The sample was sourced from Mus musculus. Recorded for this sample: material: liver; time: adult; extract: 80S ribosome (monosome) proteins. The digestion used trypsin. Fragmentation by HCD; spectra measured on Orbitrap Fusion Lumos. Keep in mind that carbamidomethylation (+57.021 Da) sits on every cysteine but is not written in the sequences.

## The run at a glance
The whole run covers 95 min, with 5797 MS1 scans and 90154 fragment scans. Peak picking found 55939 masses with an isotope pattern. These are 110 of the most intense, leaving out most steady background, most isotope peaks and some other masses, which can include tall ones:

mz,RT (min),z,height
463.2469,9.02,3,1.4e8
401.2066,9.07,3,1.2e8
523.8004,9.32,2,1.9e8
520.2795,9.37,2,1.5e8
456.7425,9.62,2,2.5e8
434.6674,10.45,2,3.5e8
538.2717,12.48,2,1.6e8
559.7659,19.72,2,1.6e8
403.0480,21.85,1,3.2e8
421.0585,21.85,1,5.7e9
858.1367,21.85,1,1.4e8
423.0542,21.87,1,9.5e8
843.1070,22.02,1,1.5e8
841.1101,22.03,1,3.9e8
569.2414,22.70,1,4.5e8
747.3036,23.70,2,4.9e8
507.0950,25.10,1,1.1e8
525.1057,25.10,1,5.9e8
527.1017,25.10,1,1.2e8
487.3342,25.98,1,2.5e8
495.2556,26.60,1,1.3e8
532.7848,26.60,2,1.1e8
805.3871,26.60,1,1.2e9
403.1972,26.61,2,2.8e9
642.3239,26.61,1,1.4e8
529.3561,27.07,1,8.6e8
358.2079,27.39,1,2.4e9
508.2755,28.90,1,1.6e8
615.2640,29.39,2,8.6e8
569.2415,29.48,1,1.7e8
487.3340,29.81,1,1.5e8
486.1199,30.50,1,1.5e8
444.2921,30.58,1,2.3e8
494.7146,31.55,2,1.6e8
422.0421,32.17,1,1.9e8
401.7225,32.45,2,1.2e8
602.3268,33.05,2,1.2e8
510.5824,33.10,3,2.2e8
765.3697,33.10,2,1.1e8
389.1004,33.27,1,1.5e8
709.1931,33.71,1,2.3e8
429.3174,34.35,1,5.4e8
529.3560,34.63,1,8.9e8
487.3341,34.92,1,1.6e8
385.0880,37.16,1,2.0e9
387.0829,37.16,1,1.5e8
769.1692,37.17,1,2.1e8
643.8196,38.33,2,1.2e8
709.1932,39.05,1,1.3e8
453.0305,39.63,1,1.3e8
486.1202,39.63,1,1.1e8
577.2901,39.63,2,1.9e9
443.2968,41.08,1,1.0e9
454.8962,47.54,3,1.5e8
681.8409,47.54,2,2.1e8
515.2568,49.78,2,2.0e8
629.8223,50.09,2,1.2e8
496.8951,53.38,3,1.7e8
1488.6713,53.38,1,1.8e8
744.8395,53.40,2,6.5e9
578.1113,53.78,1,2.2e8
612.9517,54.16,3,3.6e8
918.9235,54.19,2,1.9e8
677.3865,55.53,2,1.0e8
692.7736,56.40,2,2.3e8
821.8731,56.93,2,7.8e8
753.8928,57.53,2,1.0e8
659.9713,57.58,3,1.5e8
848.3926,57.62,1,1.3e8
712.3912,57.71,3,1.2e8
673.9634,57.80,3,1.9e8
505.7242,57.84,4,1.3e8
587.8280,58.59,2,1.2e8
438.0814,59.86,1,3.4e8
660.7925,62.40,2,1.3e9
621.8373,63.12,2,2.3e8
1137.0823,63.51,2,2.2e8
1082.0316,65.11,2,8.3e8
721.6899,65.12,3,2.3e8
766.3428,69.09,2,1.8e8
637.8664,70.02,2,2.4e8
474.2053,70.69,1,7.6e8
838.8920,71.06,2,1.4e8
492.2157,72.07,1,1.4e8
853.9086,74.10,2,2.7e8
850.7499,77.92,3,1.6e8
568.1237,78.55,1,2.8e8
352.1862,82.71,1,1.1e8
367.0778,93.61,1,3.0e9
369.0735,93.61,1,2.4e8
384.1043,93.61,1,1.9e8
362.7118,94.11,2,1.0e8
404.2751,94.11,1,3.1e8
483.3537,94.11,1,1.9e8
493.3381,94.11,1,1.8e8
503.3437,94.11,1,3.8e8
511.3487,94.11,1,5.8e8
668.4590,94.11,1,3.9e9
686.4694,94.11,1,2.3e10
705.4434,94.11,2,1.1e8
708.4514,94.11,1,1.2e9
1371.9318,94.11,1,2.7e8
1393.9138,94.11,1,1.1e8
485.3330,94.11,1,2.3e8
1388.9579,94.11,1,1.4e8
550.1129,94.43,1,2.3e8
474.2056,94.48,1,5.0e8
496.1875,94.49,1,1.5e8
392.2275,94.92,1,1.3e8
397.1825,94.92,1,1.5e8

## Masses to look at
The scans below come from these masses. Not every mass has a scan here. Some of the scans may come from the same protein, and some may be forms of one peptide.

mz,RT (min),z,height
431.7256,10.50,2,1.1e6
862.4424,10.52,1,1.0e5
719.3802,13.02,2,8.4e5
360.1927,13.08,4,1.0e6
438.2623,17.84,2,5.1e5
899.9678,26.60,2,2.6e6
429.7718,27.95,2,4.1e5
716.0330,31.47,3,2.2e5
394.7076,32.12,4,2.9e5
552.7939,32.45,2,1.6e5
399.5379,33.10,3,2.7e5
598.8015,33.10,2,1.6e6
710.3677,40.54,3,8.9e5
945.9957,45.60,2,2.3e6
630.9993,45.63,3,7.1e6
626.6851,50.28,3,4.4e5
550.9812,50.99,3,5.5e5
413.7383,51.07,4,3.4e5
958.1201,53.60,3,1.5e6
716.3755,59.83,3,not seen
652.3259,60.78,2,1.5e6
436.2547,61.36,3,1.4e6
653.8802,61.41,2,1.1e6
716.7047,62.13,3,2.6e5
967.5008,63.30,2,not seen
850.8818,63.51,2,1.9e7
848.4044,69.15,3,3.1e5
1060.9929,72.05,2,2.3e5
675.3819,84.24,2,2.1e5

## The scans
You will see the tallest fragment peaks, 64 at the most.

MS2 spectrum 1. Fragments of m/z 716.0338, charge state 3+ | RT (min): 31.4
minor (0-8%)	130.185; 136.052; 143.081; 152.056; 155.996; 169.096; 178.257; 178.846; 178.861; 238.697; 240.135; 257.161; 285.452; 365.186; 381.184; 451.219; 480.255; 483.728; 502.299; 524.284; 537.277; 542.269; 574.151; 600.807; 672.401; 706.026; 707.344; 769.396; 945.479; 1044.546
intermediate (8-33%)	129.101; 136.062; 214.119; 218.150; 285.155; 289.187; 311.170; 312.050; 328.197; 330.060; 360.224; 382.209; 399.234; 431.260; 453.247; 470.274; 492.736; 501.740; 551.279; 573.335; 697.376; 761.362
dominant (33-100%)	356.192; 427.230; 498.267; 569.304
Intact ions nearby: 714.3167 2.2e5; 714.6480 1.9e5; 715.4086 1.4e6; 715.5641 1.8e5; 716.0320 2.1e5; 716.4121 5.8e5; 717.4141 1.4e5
Assigned peaks:
- 761.362: y6
- 381.184: y6²⁺
- 945.479: y8
- 1044.546: y9
- 451.219: b8²⁺
- 501.740: b9²⁺
- 551.279: b10²⁺
- 600.807: b11²⁺
- 492.736: b9-H2O²⁺
- 542.269: b10-H2O²⁺
Call: ELHAQGHQTVVLAPEVNM[Oxidation]R with an M+1 precursor (about even)
Source protein: UDP-glucuronosyltransferase (Ugt1a5, B2RT14), if the peptide is right

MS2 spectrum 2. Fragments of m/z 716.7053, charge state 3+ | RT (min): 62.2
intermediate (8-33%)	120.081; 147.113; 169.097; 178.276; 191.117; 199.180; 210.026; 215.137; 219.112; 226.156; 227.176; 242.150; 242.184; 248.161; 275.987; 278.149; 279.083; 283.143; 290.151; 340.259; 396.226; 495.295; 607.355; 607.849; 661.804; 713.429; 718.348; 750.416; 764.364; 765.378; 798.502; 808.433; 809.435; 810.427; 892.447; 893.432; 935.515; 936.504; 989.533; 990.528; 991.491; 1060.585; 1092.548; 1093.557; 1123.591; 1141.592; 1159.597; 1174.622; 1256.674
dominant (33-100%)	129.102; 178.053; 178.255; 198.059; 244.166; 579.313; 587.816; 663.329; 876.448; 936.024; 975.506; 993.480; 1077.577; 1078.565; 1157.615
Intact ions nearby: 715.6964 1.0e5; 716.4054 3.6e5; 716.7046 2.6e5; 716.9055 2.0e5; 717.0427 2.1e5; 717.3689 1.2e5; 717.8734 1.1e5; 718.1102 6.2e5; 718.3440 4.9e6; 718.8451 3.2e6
Assigned peaks:
- 147.113: y1
- 248.161: y2
- 663.329: y6
- 876.448: y8
- 989.533: y9
- 1157.615: y11
- 579.313: y11²⁺
- 1256.674: y12
- 935.515: y18²⁺
- 279.083: b2
- 991.491: b9
- 1159.597: b11
- 129.102: y1-H2O
- 1141.592: b11-H2O
- 892.447: b17-H2O²⁺
- 396.226: int PAIN
- 495.295: int PAINV
- 936.024: y18²⁺ isotope
Call: MM[Oxidation]SN[Deamidated]GILKVPAINVNDSVTK (about even); alternatively M[Oxidation]MSN[Deamidated]GILKVPAINVNDSVTK (less likely)
The fragments leave the site open.
Source protein: Adenosylhomocysteinase (Ahcy, P50247)

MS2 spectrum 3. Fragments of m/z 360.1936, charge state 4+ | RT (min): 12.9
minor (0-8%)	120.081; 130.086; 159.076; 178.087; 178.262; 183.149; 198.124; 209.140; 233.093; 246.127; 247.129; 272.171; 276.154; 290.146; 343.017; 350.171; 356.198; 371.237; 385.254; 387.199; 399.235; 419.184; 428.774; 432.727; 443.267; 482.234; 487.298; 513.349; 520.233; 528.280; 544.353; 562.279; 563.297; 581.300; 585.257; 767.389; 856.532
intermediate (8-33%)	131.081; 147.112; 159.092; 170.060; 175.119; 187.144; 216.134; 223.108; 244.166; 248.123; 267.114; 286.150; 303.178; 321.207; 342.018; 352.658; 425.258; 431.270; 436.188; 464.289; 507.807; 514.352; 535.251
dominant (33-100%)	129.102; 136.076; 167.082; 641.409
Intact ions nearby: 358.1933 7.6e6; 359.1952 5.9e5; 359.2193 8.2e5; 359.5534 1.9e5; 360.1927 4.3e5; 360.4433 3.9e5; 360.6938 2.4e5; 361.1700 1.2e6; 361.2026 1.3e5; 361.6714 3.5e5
Assigned peaks:
- 175.119: y1
- 303.178: y3
- 431.270: y4
- 544.353: y5
- 641.409: y6
- 321.207: y6²⁺
- 385.254: y7²⁺
- 856.532: y8
- 428.774: y8²⁺
- 464.289: y9²⁺
- 507.807: y10²⁺
- 286.150: y3-NH3
- 233.093: a2
- 136.076: immonium Y
Call: EMYSASKPLKGAR (almost certain)
Source protein: Adenosylhomocysteinase (Ahcy, P50247)

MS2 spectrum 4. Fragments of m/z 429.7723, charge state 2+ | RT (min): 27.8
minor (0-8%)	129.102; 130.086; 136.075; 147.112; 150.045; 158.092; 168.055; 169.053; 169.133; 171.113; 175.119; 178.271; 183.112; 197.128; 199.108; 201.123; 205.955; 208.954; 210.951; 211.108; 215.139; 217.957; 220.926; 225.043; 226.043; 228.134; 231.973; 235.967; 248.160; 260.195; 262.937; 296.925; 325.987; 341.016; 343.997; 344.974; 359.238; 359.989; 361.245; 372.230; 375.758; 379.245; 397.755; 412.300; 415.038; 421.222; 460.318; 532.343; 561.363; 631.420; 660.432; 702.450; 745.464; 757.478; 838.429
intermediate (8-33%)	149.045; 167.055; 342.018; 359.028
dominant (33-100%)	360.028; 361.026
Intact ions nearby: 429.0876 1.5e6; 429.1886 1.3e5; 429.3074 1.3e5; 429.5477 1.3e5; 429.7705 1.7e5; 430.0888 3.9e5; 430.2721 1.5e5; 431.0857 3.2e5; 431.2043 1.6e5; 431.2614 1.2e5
Assigned peaks:
- 147.112: y1
- 248.160: y2
- 361.245: y3
- 532.343: y4
- 631.420: y5
- 745.464: y6
- 228.134: b2
- 129.102: y1-H2O
- 130.086: y1-NH3
- 211.108: b2-NH3
Call: LNVK[Carbamyl]LTK (about even)
Source protein: Adenosylhomocysteinase (Ahcy, P50247), if the peptide is right

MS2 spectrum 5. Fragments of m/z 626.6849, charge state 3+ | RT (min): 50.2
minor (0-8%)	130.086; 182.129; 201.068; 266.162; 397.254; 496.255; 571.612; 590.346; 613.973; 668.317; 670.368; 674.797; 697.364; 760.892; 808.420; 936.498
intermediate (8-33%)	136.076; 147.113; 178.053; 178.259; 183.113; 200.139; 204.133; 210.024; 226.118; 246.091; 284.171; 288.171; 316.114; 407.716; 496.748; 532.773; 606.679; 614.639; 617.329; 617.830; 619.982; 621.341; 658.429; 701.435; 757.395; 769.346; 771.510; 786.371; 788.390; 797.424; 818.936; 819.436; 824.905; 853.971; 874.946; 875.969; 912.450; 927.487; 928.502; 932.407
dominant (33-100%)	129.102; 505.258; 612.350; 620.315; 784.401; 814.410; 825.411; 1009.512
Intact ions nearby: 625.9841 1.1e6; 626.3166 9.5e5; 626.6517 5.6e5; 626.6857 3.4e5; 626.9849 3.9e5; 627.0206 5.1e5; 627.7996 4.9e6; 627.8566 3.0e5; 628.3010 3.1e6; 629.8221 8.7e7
Assigned peaks:
- 147.113: y1
- 658.429: y6
- 771.510: y7
- 590.346: y11²⁺
- 797.424: y15²⁺
- 853.971: y16²⁺
- 129.102: y1-H2O
- 130.086: y1-NH3
- 808.420: b15-NH3²⁺
Call: K[Carbamyl]LDEAVAEAHLGKLNVK (less likely); alternatively KLDEAVAEAHLGK[Carbamyl]LNVK (less likely)
The fragments leave the site open.
Source protein: Adenosylhomocysteinase (Ahcy, P50247), if the peptide is right

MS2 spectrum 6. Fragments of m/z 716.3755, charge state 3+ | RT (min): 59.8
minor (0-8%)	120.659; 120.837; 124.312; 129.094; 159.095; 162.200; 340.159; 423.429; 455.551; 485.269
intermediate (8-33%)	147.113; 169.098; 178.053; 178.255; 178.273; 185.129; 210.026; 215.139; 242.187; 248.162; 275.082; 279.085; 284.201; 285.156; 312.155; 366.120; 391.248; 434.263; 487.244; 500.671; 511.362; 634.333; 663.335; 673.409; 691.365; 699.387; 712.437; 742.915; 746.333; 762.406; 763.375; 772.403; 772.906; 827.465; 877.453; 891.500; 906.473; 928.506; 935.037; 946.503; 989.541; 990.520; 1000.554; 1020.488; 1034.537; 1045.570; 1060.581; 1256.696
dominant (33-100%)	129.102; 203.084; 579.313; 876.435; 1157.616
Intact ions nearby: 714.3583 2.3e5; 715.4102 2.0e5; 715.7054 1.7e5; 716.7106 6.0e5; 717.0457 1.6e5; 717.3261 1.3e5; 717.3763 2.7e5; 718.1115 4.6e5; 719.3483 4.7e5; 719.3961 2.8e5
Assigned peaks:
- 147.113: y1
- 248.162: y2
- 434.263: y4
- 663.335: y6
- 762.406: y7
- 876.435: y8
- 989.541: y9
- 1060.581: y10
- 1157.616: y11
- 579.313: y11²⁺
- 1256.696: y12
- 891.500: y17²⁺
- 935.037: y18²⁺
- 1000.554: y19²⁺
- 279.085: b2
- 366.120: b3
- 990.520: b9
- 742.915: b14²⁺
- 129.102: y1-H2O
- 746.333: b7-NH3
- 487.244: b9-NH3²⁺
- 169.098: int PA
- 185.129: int AI
- 242.187: int LK
- 284.201: int GIL
- 285.156: int NGI
Call: M[Oxidation]MSNGILKVPAINVNDSVTK (more likely than not); alternatively MM[Oxidation]SNGILKVPAINVNDSVTK (less likely)
The fragments leave the site open.
Source protein: Adenosylhomocysteinase (Ahcy, P50247)

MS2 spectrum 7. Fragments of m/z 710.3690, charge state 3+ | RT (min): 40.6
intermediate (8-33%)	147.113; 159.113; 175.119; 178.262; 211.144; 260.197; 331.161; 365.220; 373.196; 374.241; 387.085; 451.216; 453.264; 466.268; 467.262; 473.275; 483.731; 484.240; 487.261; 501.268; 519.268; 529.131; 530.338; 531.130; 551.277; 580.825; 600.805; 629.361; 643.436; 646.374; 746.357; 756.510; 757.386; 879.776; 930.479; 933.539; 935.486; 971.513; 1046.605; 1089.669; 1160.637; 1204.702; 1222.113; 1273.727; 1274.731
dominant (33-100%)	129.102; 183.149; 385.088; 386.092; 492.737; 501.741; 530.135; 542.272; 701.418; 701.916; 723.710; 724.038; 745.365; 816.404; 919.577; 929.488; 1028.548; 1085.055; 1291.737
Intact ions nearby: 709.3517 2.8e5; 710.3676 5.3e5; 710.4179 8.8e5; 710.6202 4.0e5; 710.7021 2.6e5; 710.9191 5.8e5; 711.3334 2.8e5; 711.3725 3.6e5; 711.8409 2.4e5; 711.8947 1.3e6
Assigned peaks:
- 175.119: y1
- 519.268: y4
- 745.365: y6
- 816.404: y7
- 929.488: y8
- 1028.548: y9
- 451.216: b8²⁺
- 501.741: b9²⁺
- 551.277: b10²⁺
- 600.805: b11²⁺
- 935.486: y17-NH3²⁺
- 492.737: b9-H2O²⁺
- 542.272: b10-H2O²⁺
Call: ELHAQGHQTVVLAPEVNMR (highly likely)
Source protein: UDP-glucuronosyltransferase (Ugt1a5, B2RT14)

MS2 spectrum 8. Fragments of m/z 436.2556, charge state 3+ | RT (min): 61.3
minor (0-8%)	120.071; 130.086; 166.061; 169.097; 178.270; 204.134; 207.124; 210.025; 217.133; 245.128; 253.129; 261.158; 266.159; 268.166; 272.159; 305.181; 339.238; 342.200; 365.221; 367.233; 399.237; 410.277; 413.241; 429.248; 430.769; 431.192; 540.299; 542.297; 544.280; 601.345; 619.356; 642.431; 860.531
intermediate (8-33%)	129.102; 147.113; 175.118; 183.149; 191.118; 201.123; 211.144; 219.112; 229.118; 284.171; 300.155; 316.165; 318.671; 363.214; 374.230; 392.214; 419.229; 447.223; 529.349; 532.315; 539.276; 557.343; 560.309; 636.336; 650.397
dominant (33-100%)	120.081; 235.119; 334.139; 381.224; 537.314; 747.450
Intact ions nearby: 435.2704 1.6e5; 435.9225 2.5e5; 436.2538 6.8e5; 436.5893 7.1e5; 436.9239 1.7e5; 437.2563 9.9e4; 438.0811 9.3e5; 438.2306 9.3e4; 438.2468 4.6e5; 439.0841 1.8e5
Assigned peaks:
- 147.113: y1
- 284.171: y2
- 381.224: y3
- 191.118: y3²⁺
- 537.314: y5
- 650.397: y6
- 747.450: y7
- 374.230: y7²⁺
- 860.531: y8
- 430.769: y8²⁺
- 219.112: b2
- 334.139: b3
- 447.223: b4
- 560.309: b5
- 129.102: y1-H2O
- 130.086: y1-NH3
- 266.159: y2-H2O
- 363.214: y3-H2O
- 542.297: b5-H2O
- 419.229: a4
- 532.315: a5
- 183.149: int LP-CO
- 201.123: int DI-CO
- 207.124: int PH-CO
- 211.144: int LP
- 229.118: int DI
- 235.119: int PH
- 268.166: int PLG
- 300.155: int ADI
- 342.200: int DIL
- 367.233: int PLGV
- 413.241: int ADIL
- 601.345: int PLGVPH
- 120.081: immonium F
Call: FADILPLGVPHK (almost certain)
Source protein: Cytochrome P450 (Cyp2d22, Q9JKY7)

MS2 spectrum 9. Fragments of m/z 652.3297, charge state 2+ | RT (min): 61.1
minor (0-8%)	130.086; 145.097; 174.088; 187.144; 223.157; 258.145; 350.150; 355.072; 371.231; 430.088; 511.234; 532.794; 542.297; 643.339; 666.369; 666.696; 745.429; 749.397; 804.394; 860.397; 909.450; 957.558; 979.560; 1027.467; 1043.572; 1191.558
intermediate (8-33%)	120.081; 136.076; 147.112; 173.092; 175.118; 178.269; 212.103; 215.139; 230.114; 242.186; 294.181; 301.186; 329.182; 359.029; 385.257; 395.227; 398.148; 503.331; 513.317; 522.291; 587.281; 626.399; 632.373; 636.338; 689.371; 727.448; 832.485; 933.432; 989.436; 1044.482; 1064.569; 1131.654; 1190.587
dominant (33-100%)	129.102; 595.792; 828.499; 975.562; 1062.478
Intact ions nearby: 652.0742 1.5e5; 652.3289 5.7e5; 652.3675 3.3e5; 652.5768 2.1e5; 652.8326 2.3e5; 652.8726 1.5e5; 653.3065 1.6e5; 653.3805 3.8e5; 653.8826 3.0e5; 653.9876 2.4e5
Assigned peaks:
- 147.112: y1
- 294.181: y2
- 395.227: y3
- 542.297: y4
- 689.371: y5
- 804.394: y6
- 933.432: y7
- 1062.478: y8
- 1190.587: y9
- 595.792: y9²⁺
- 242.186: b2
- 371.231: b3
- 909.450: b7
- 129.102: y1-H2O
- 130.086: y1-NH3
- 1044.482: y8-H2O
- 587.281: y9-NH3²⁺
- 643.339: p-H2O²⁺
- 120.081: immonium F
Call: IKEEDFFTFK (almost certain)
Source protein: UDP-glucuronosyltransferase (Ugt1a5, B2RT14)
Probably co-isolated: ATGVFTTLQPLR (2+, m/z 652.37): b2 173.092, y1 175.118, b3 230.114, b4 329.182, y3 385.257, y4 513.317, y5 626.399, y6 727.448, y7 828.499, y8 975.562, y10 1131.654

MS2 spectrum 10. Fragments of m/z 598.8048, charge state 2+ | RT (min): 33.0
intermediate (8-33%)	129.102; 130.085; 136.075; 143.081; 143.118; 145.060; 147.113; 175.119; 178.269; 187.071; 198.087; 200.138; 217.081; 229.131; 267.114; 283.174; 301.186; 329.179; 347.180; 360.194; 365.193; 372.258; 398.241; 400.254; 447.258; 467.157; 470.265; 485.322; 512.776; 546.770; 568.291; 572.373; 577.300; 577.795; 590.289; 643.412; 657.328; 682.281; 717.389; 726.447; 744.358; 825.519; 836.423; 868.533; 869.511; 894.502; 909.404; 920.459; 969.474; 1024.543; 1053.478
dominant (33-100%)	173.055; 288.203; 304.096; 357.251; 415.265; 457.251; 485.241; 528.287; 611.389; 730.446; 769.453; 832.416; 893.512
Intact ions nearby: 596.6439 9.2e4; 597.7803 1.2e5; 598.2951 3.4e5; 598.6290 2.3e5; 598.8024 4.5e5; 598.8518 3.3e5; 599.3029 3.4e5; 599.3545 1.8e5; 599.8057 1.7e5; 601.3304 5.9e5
Assigned peaks:
- 147.113: y1
- 357.251: y3
- 572.373: y5
- 643.412: y6
- 730.446: y7
- 893.512: y8
- 447.258: y8²⁺
- 1024.543: y9
- 512.776: y9²⁺
- 173.055: b1
- 304.096: b2
- 467.157: b3
- 129.102: y1-H2O
- 130.085: y1-NH3
- 145.060: a1
- 590.289: p-NH3²⁺
- 136.075: immonium Y
Call: [Carbamyl]-EMYSASKPLK (highly likely)
Source protein: Adenosylhomocysteinase (Ahcy, P50247)

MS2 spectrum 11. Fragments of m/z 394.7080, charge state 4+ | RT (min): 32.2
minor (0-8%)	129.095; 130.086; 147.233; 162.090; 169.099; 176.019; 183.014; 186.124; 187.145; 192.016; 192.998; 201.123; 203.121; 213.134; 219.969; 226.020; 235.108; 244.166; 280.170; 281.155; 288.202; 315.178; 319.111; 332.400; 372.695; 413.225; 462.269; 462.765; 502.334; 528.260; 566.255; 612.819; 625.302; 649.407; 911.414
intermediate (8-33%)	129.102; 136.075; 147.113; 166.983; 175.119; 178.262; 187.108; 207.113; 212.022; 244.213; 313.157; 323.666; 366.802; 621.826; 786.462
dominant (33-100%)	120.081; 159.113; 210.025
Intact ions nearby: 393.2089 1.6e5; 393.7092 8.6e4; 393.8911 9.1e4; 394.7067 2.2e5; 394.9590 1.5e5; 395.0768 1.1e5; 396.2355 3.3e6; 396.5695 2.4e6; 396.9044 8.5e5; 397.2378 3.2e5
Assigned peaks:
- 147.113: y1
- 502.334: y5
- 649.407: y6
- 786.462: y7
- 462.269: y8²⁺
- 621.826: y11²⁺
- 235.108: b2
- 566.255: b10²⁺
- 129.102: y1-H2O
- 130.086: y1-NH3
- 612.819: y11-H2O²⁺
- 207.113: a2
- 120.081: immonium F
Call: FSVSTMHHFGLGKK (almost certain)
Source protein: Cytochrome P450 (Cyp2d22, Q9JKY7)

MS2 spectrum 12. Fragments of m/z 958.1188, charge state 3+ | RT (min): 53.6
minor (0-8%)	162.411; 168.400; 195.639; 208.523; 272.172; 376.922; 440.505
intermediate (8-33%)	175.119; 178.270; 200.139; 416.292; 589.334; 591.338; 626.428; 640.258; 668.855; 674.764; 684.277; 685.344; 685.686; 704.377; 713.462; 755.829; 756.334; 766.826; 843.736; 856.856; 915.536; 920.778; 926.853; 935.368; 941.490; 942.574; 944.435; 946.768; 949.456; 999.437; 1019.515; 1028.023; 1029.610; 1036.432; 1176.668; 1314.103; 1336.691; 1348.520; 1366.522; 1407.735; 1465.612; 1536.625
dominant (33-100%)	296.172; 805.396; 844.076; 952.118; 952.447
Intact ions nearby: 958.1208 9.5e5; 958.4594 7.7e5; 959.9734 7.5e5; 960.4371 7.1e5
Assigned peaks:
- 175.119: y1
- 416.292: y3
- 626.428: y5
- 713.462: y6
- 942.574: y8
- 1029.610: y9
- 1176.668: y10
- 1336.691: y11
- 668.855: y11²⁺
- 1407.735: y12
- 704.377: y12²⁺
- 935.368: b7
- 1036.432: b8
- 640.258: b10²⁺
- 1366.522: b11
- 1465.612: b12
- 1536.625: b13
- 200.139: y3-NH3²⁺
- 1348.520: b11-H2O
- 674.764: b11-H2O²⁺
- 952.118: p-H2O³⁺
- 952.447: p-NH3³⁺
Call: TLRECCDTQDSVACFSTQSPLLKR (almost certain)
Source protein: Vitamin D-binding protein (Gc, P21614)

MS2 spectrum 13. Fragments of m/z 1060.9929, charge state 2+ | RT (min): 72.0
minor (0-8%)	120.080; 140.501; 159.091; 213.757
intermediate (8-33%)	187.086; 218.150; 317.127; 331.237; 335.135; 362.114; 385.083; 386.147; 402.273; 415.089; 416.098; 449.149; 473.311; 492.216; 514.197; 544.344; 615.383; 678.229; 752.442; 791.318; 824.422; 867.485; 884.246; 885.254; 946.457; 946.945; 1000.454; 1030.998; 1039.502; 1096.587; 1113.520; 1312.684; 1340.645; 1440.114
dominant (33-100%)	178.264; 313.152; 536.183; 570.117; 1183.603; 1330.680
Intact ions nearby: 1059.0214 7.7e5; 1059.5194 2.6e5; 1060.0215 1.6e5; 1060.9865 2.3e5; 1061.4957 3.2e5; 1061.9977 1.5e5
Assigned peaks:
- 218.150: y2
- 331.237: y3
- 402.273: y4
- 473.311: y5
- 544.344: y6
- 615.383: y7
- 752.442: y8
- 867.485: y9
- 1096.587: y11
- 1183.603: y12
- 1330.680: y13
- 946.457: y18²⁺
- 317.127: b2
- 678.229: b5
- 791.318: b6
- 1312.684: y13-H2O
- 386.147: b3-H2O
- 362.114: int SCN
- 449.149: int SSCN
- 120.080: immonium F
- 159.091: immonium W
Call: [Carbamyl]-WSSCNIFSTQDHAAAAIAK (highly likely)
Source protein: Adenosylhomocysteinase (Ahcy, P50247)

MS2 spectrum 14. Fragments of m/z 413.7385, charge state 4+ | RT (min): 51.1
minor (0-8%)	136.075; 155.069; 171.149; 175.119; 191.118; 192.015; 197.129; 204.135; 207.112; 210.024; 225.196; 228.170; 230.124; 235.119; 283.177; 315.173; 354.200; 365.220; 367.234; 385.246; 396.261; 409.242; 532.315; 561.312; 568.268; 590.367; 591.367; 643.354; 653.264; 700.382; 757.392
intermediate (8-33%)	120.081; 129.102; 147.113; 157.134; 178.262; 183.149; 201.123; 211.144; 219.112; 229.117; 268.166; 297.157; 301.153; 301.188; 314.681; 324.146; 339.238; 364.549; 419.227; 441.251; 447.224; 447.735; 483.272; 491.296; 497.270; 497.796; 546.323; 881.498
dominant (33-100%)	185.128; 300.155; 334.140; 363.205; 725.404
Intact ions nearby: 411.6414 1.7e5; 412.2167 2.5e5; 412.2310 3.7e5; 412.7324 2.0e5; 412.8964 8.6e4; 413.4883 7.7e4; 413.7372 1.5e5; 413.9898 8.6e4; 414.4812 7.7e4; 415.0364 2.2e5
Assigned peaks:
- 175.119: y1
- 363.205: y3
- 491.296: y4
- 314.681: y5²⁺
- 725.404: y6
- 881.498: y8
- 441.251: y8²⁺
- 497.796: y9²⁺
- 546.323: y10²⁺
- 364.549: y10³⁺
- 219.112: b2
- 334.140: b3
- 447.224: b4
- 354.200: y6-H2O²⁺
- 191.118: a2
- 419.227: a4
- 268.166: int PLG
- 300.155: int ADI
- 367.234: int PLGV
- 120.081: immonium F
Call: FADILPLGVPHKTSR with an M+1 precursor (almost certain)
Source protein: Cytochrome P450 (Cyp2d22, Q9JKY7)

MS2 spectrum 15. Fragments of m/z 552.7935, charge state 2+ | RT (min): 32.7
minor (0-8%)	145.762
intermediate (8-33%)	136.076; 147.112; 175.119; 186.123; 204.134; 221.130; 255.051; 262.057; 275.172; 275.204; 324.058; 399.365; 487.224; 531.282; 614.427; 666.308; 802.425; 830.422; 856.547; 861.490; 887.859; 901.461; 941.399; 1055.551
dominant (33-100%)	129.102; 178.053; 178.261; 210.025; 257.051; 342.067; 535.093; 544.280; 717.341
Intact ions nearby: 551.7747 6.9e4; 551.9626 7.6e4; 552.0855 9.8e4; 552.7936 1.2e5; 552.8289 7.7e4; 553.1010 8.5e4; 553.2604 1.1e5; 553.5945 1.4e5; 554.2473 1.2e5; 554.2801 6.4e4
Assigned peaks:
- 147.112: y1
- 204.134: y2
- 275.172: y3
- 487.224: b4
- 717.341: b6
- 830.422: b7
- 901.461: b8
- 129.102: y1-H2O
- 186.123: y2-H2O
- 802.425: a7
- 544.280: p-NH3²⁺
Call: [Carbamyl]-RATDVMIAGK (more likely than not)
Source protein: Adenosylhomocysteinase (Ahcy, P50247), if the peptide is right

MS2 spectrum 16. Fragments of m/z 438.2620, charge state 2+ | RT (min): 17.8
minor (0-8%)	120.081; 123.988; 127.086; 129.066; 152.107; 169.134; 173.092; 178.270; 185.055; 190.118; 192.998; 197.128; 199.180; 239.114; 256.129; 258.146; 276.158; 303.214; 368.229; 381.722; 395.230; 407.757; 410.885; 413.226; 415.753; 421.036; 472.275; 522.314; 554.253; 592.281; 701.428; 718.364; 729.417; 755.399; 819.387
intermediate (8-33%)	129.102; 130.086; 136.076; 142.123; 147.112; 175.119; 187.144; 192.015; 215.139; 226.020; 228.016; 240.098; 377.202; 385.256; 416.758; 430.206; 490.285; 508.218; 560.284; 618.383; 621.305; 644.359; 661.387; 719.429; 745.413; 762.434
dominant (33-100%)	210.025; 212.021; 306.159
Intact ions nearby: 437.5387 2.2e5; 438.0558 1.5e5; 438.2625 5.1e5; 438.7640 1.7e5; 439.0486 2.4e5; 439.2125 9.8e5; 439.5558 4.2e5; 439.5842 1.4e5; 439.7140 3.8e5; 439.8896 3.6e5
Assigned peaks: none
Call: no reliable match

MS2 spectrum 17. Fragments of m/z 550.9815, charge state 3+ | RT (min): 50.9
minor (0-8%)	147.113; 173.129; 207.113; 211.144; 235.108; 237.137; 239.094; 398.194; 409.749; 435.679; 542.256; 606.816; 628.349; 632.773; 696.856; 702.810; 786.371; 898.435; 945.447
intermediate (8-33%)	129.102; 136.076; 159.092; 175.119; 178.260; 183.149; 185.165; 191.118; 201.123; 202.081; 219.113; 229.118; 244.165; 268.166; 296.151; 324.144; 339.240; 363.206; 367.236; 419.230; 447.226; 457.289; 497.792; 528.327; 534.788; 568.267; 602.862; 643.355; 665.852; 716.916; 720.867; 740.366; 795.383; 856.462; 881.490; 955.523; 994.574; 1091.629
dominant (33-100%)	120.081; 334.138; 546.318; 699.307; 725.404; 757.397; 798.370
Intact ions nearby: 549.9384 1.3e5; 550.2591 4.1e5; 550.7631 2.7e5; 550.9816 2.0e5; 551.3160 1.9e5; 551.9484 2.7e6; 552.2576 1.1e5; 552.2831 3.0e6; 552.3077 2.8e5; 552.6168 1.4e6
Relative to scan 8, this peptide measures about 344.18 Da heavier. Recurring here: that scan's b2, b3 and b4. Moved by the same mass, divided by the ion's charge: that scan's y2 to 628.349 (y5 here), y3 to 725.404 (y6 here), y3²⁺ to 363.206 (y6²⁺ here), y5 to 881.490 (y8 here), y6 to 994.574 (y9 here).
Assigned peaks:
- 175.119: y1
- 628.349: y5
- 725.404: y6
- 363.206: y6²⁺
- 881.490: y8
- 994.574: y9
- 497.792: y9²⁺
- 1091.629: y10
- 546.318: y10²⁺
- 602.862: y11²⁺
- 716.916: y13²⁺
- 219.113: b2
- 334.138: b3
- 447.226: b4
- 191.118: a2
- 419.230: a4
- 183.149: int LP-CO
- 201.123: int DI-CO
- 211.144: int LP
- 229.118: int DI
- 268.166: int PLG
- 367.236: int PLGV
- 120.081: immonium F
Call: FADILPLGVPHKTSR (almost certain)
Source protein: Cytochrome P450 (Cyp2d22, Q9JKY7)
Probably co-isolated: HWPFMVVNDAGRPK (3+, m/z 551.95): y1 147.113, y2 244.165, b2 324.144, y4 457.289, y5 528.327, b4 568.267, y6 643.355, b5 699.307, y7 757.397, b6 798.370, y8 856.462, y9 955.523

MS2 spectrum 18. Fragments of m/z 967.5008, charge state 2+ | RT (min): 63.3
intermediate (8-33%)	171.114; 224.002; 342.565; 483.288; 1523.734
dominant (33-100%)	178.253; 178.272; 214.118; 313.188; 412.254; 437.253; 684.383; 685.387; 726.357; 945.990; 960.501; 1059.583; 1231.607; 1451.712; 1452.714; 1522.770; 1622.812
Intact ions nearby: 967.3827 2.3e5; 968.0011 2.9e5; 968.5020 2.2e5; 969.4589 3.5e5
Assigned peaks:
- 960.501: y9
- 1059.583: y10
- 1231.607: y12
- 1451.712: y14
- 726.357: y14²⁺
- 1522.770: y15
- 214.118: b2
- 313.188: b3
- 412.254: b4
- 483.288: b5
- 171.114: int AV
- 1452.714: y14 isotope
Call: [Carbamyl]-VAVVAGYGDVGKGCAQALR (less likely)
Source protein: Adenosylhomocysteinase (Ahcy, P50247), if the peptide is right

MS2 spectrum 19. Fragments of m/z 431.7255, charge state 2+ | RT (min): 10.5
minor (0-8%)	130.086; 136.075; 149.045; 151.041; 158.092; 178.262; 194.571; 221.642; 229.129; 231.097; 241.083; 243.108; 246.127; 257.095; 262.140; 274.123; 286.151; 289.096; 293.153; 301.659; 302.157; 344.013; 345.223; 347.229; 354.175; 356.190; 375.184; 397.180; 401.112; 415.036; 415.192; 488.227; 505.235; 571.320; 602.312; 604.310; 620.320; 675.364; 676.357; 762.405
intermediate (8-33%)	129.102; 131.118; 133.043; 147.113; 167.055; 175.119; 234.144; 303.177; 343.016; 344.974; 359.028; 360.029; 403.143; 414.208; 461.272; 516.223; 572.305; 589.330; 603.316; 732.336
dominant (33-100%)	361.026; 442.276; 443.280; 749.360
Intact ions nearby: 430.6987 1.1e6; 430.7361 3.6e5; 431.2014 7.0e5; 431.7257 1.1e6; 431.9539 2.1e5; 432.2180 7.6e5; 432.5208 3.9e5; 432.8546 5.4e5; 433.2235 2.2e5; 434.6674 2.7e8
Assigned peaks:
- 147.113: y1
- 234.144: y2
- 347.229: y3
- 461.272: y4
- 589.330: y5
- 749.360: y6
- 375.184: y6²⁺
- 274.123: b2
- 516.223: b4
- 129.102: y1-H2O
- 130.086: y1-NH3
- 571.320: y5-H2O
- 572.305: y5-NH3
- 732.336: y6-NH3
- 246.127: a2
- 488.227: a4
- 356.190: int QNL
- 403.143: int CQN
- 133.043: immonium C(cam)
Call: ICQNLSK (almost certain)
Source protein: Vitamin D-binding protein (Gc, P21614)

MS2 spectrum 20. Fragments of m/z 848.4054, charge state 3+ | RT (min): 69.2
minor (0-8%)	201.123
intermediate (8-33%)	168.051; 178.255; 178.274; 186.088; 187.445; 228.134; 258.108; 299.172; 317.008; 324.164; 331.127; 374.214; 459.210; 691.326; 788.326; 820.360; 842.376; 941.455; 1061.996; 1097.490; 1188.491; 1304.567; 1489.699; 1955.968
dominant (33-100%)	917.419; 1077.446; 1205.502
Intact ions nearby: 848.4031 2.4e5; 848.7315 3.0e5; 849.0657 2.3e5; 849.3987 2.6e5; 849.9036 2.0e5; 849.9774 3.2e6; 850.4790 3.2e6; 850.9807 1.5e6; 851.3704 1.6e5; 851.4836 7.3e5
Assigned peaks:
- 374.214: y3
- 691.326: y6
- 820.360: y7
- 917.419: y8
- 459.210: y8²⁺
- 1077.446: y9
- 1205.502: y10
- 1304.567: y11
- 228.134: b2
- 842.376: b7
- 941.455: b8
- 1188.491: y10-NH3
- 186.088: int GQ
- 258.108: int QE
- 299.172: int IGQ
Call: VQQEIDEVIGQVQCPEMADQAR (highly likely)
Source protein: Cytochrome P450 (Cyp2d22, Q9JKY7)

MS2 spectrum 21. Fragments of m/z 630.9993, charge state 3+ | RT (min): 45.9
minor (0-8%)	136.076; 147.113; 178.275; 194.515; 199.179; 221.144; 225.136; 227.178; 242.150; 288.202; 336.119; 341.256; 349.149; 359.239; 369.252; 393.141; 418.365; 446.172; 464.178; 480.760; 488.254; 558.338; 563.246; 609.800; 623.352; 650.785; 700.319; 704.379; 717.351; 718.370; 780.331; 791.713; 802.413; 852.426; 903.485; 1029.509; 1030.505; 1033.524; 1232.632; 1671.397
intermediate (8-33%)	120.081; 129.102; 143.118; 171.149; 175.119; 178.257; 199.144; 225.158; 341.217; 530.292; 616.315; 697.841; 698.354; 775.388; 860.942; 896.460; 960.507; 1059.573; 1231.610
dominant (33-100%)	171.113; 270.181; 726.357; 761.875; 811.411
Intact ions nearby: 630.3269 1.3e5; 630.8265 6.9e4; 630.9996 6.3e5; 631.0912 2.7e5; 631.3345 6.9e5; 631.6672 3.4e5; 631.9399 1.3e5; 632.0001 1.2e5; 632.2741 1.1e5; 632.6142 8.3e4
Assigned peaks:
- 175.119: y1
- 288.202: y2
- 359.239: y3
- 558.338: y5
- 718.370: y6
- 775.388: y7
- 903.485: y8
- 960.507: y9
- 480.760: y9²⁺
- 1059.573: y10
- 530.292: y10²⁺
- 1231.610: y12
- 616.315: y12²⁺
- 697.841: y13²⁺
- 726.357: y14²⁺
- 761.875: y15²⁺
- 811.411: y16²⁺
- 860.942: y17²⁺
- 896.460: y18²⁺
- 171.113: b2
- 270.181: b3
- 369.252: b4
- 802.413: b17²⁺
- 717.351: y14-H2O²⁺
- 852.426: y17-NH3²⁺
- 143.118: a2
- 341.256: a4
- 171.149: int VV-CO
- 199.144: int VV
- 336.119: int YGD
- 341.217: int AVVA
- 349.149: int AGYG
- 393.141: int GYGD
- 136.076: immonium Y
Call: VAVVAGYGDVGKGCAQALR (almost certain)
Source protein: Adenosylhomocysteinase (Ahcy, P50247)

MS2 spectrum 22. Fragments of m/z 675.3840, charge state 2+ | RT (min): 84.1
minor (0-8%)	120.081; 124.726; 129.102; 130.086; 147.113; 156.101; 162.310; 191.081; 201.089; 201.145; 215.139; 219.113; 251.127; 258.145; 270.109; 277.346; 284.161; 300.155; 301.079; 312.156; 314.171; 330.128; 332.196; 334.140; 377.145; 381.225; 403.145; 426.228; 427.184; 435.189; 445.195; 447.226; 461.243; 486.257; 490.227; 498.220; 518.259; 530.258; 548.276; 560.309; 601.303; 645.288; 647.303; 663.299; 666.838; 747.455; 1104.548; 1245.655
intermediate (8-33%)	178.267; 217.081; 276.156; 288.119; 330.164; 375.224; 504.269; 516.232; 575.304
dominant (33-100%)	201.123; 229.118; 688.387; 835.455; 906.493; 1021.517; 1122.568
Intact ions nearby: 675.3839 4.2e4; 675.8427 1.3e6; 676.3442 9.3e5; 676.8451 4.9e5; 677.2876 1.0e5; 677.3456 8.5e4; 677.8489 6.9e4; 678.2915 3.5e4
Assigned peaks: none
Call: unknown

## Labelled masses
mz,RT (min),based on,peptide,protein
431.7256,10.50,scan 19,ICQNLSK,Gc
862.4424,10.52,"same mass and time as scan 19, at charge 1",ICQNLSK,Gc
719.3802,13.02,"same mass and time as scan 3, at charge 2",EMYSASKPLKGAR,Ahcy
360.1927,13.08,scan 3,EMYSASKPLKGAR,Ahcy
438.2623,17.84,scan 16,unassigned,-
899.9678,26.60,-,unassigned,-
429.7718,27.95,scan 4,LNVK[Carbamyl]LTK (only a guess),"Ahcy, if the peptide is right"
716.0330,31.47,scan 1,ELHAQGHQTVVLAPEVNM[Oxidation]R with an M+1 precursor (only a guess),"Ugt1a5, if the peptide is right"
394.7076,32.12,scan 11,FSVSTMHHFGLGKK,Cyp2d22
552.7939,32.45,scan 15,[Carbamyl]-RATDVMIAGK (uncertain),"Ahcy, if the peptide is right"
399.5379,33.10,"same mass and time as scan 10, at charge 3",[Carbamyl]-EMYSASKPLK,Ahcy
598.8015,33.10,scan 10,[Carbamyl]-EMYSASKPLK,Ahcy
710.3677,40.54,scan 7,ELHAQGHQTVVLAPEVNMR,Ugt1a5
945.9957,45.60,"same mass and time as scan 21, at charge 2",VAVVAGYGDVGKGCAQALR,Ahcy
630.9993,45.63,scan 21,VAVVAGYGDVGKGCAQALR,Ahcy
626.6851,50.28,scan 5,K[Carbamyl]LDEAVAEAHLGKLNVK (only a guess),"Ahcy, if the peptide is right"
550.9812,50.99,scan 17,FADILPLGVPHKTSR,Cyp2d22
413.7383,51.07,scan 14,FADILPLGVPHKTSR with an M+1 precursor,Cyp2d22
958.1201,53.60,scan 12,TLRECCDTQDSVACFSTQSPLLKR,Gc
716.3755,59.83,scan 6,M[Oxidation]MSNGILKVPAINVNDSVTK (site uncertain),Ahcy
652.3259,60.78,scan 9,IKEEDFFTFK,Ugt1a5
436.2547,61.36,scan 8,FADILPLGVPHK,Cyp2d22
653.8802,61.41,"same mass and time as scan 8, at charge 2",FADILPLGVPHK,Cyp2d22
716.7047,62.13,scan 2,MM[Oxidation]SN[Deamidated]GILKVPAINVNDSVTK (site uncertain),Ahcy
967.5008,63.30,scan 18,[Carbamyl]-VAVVAGYGDVGKGCAQALR (only a guess),"Ahcy, if the peptide is right"
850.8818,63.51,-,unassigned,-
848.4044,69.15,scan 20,VQQEIDEVIGQVQCPEMADQAR,Cyp2d22
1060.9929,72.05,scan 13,[Carbamyl]-WSSCNIFSTQDHAAAAIAK,Ahcy
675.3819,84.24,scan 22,unassigned,-

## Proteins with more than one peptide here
- Scans 2, 3, 6, 10, 13 and 21: 5 peptides of Adenosylhomocysteinase (Ahcy, P50247). These scans cover residues 37-49, 76-94, 167-186 and 215-233 of its 432 residues. Scans 4, 5, 15 and 18 may belong here too.
- Scans 7 and 9: 2 peptides of UDP-glucuronosyltransferase (Ugt1a5, B2RT14). These scans cover residues 46-74 of its 529 residues. Scan 1 may belong here too.
- Scans 8, 11, 14, 17 and 20: 4 peptides of Cytochrome P450 (Cyp2d22, Q9JKY7). These scans cover residues 137-150, 334-355 and 369-383 of its 500 residues.
- Scans 12 and 19: 2 peptides of Vitamin D-binding protein (Gc, P21614). These scans cover residues 285-291 and 371-394 of its 476 residues.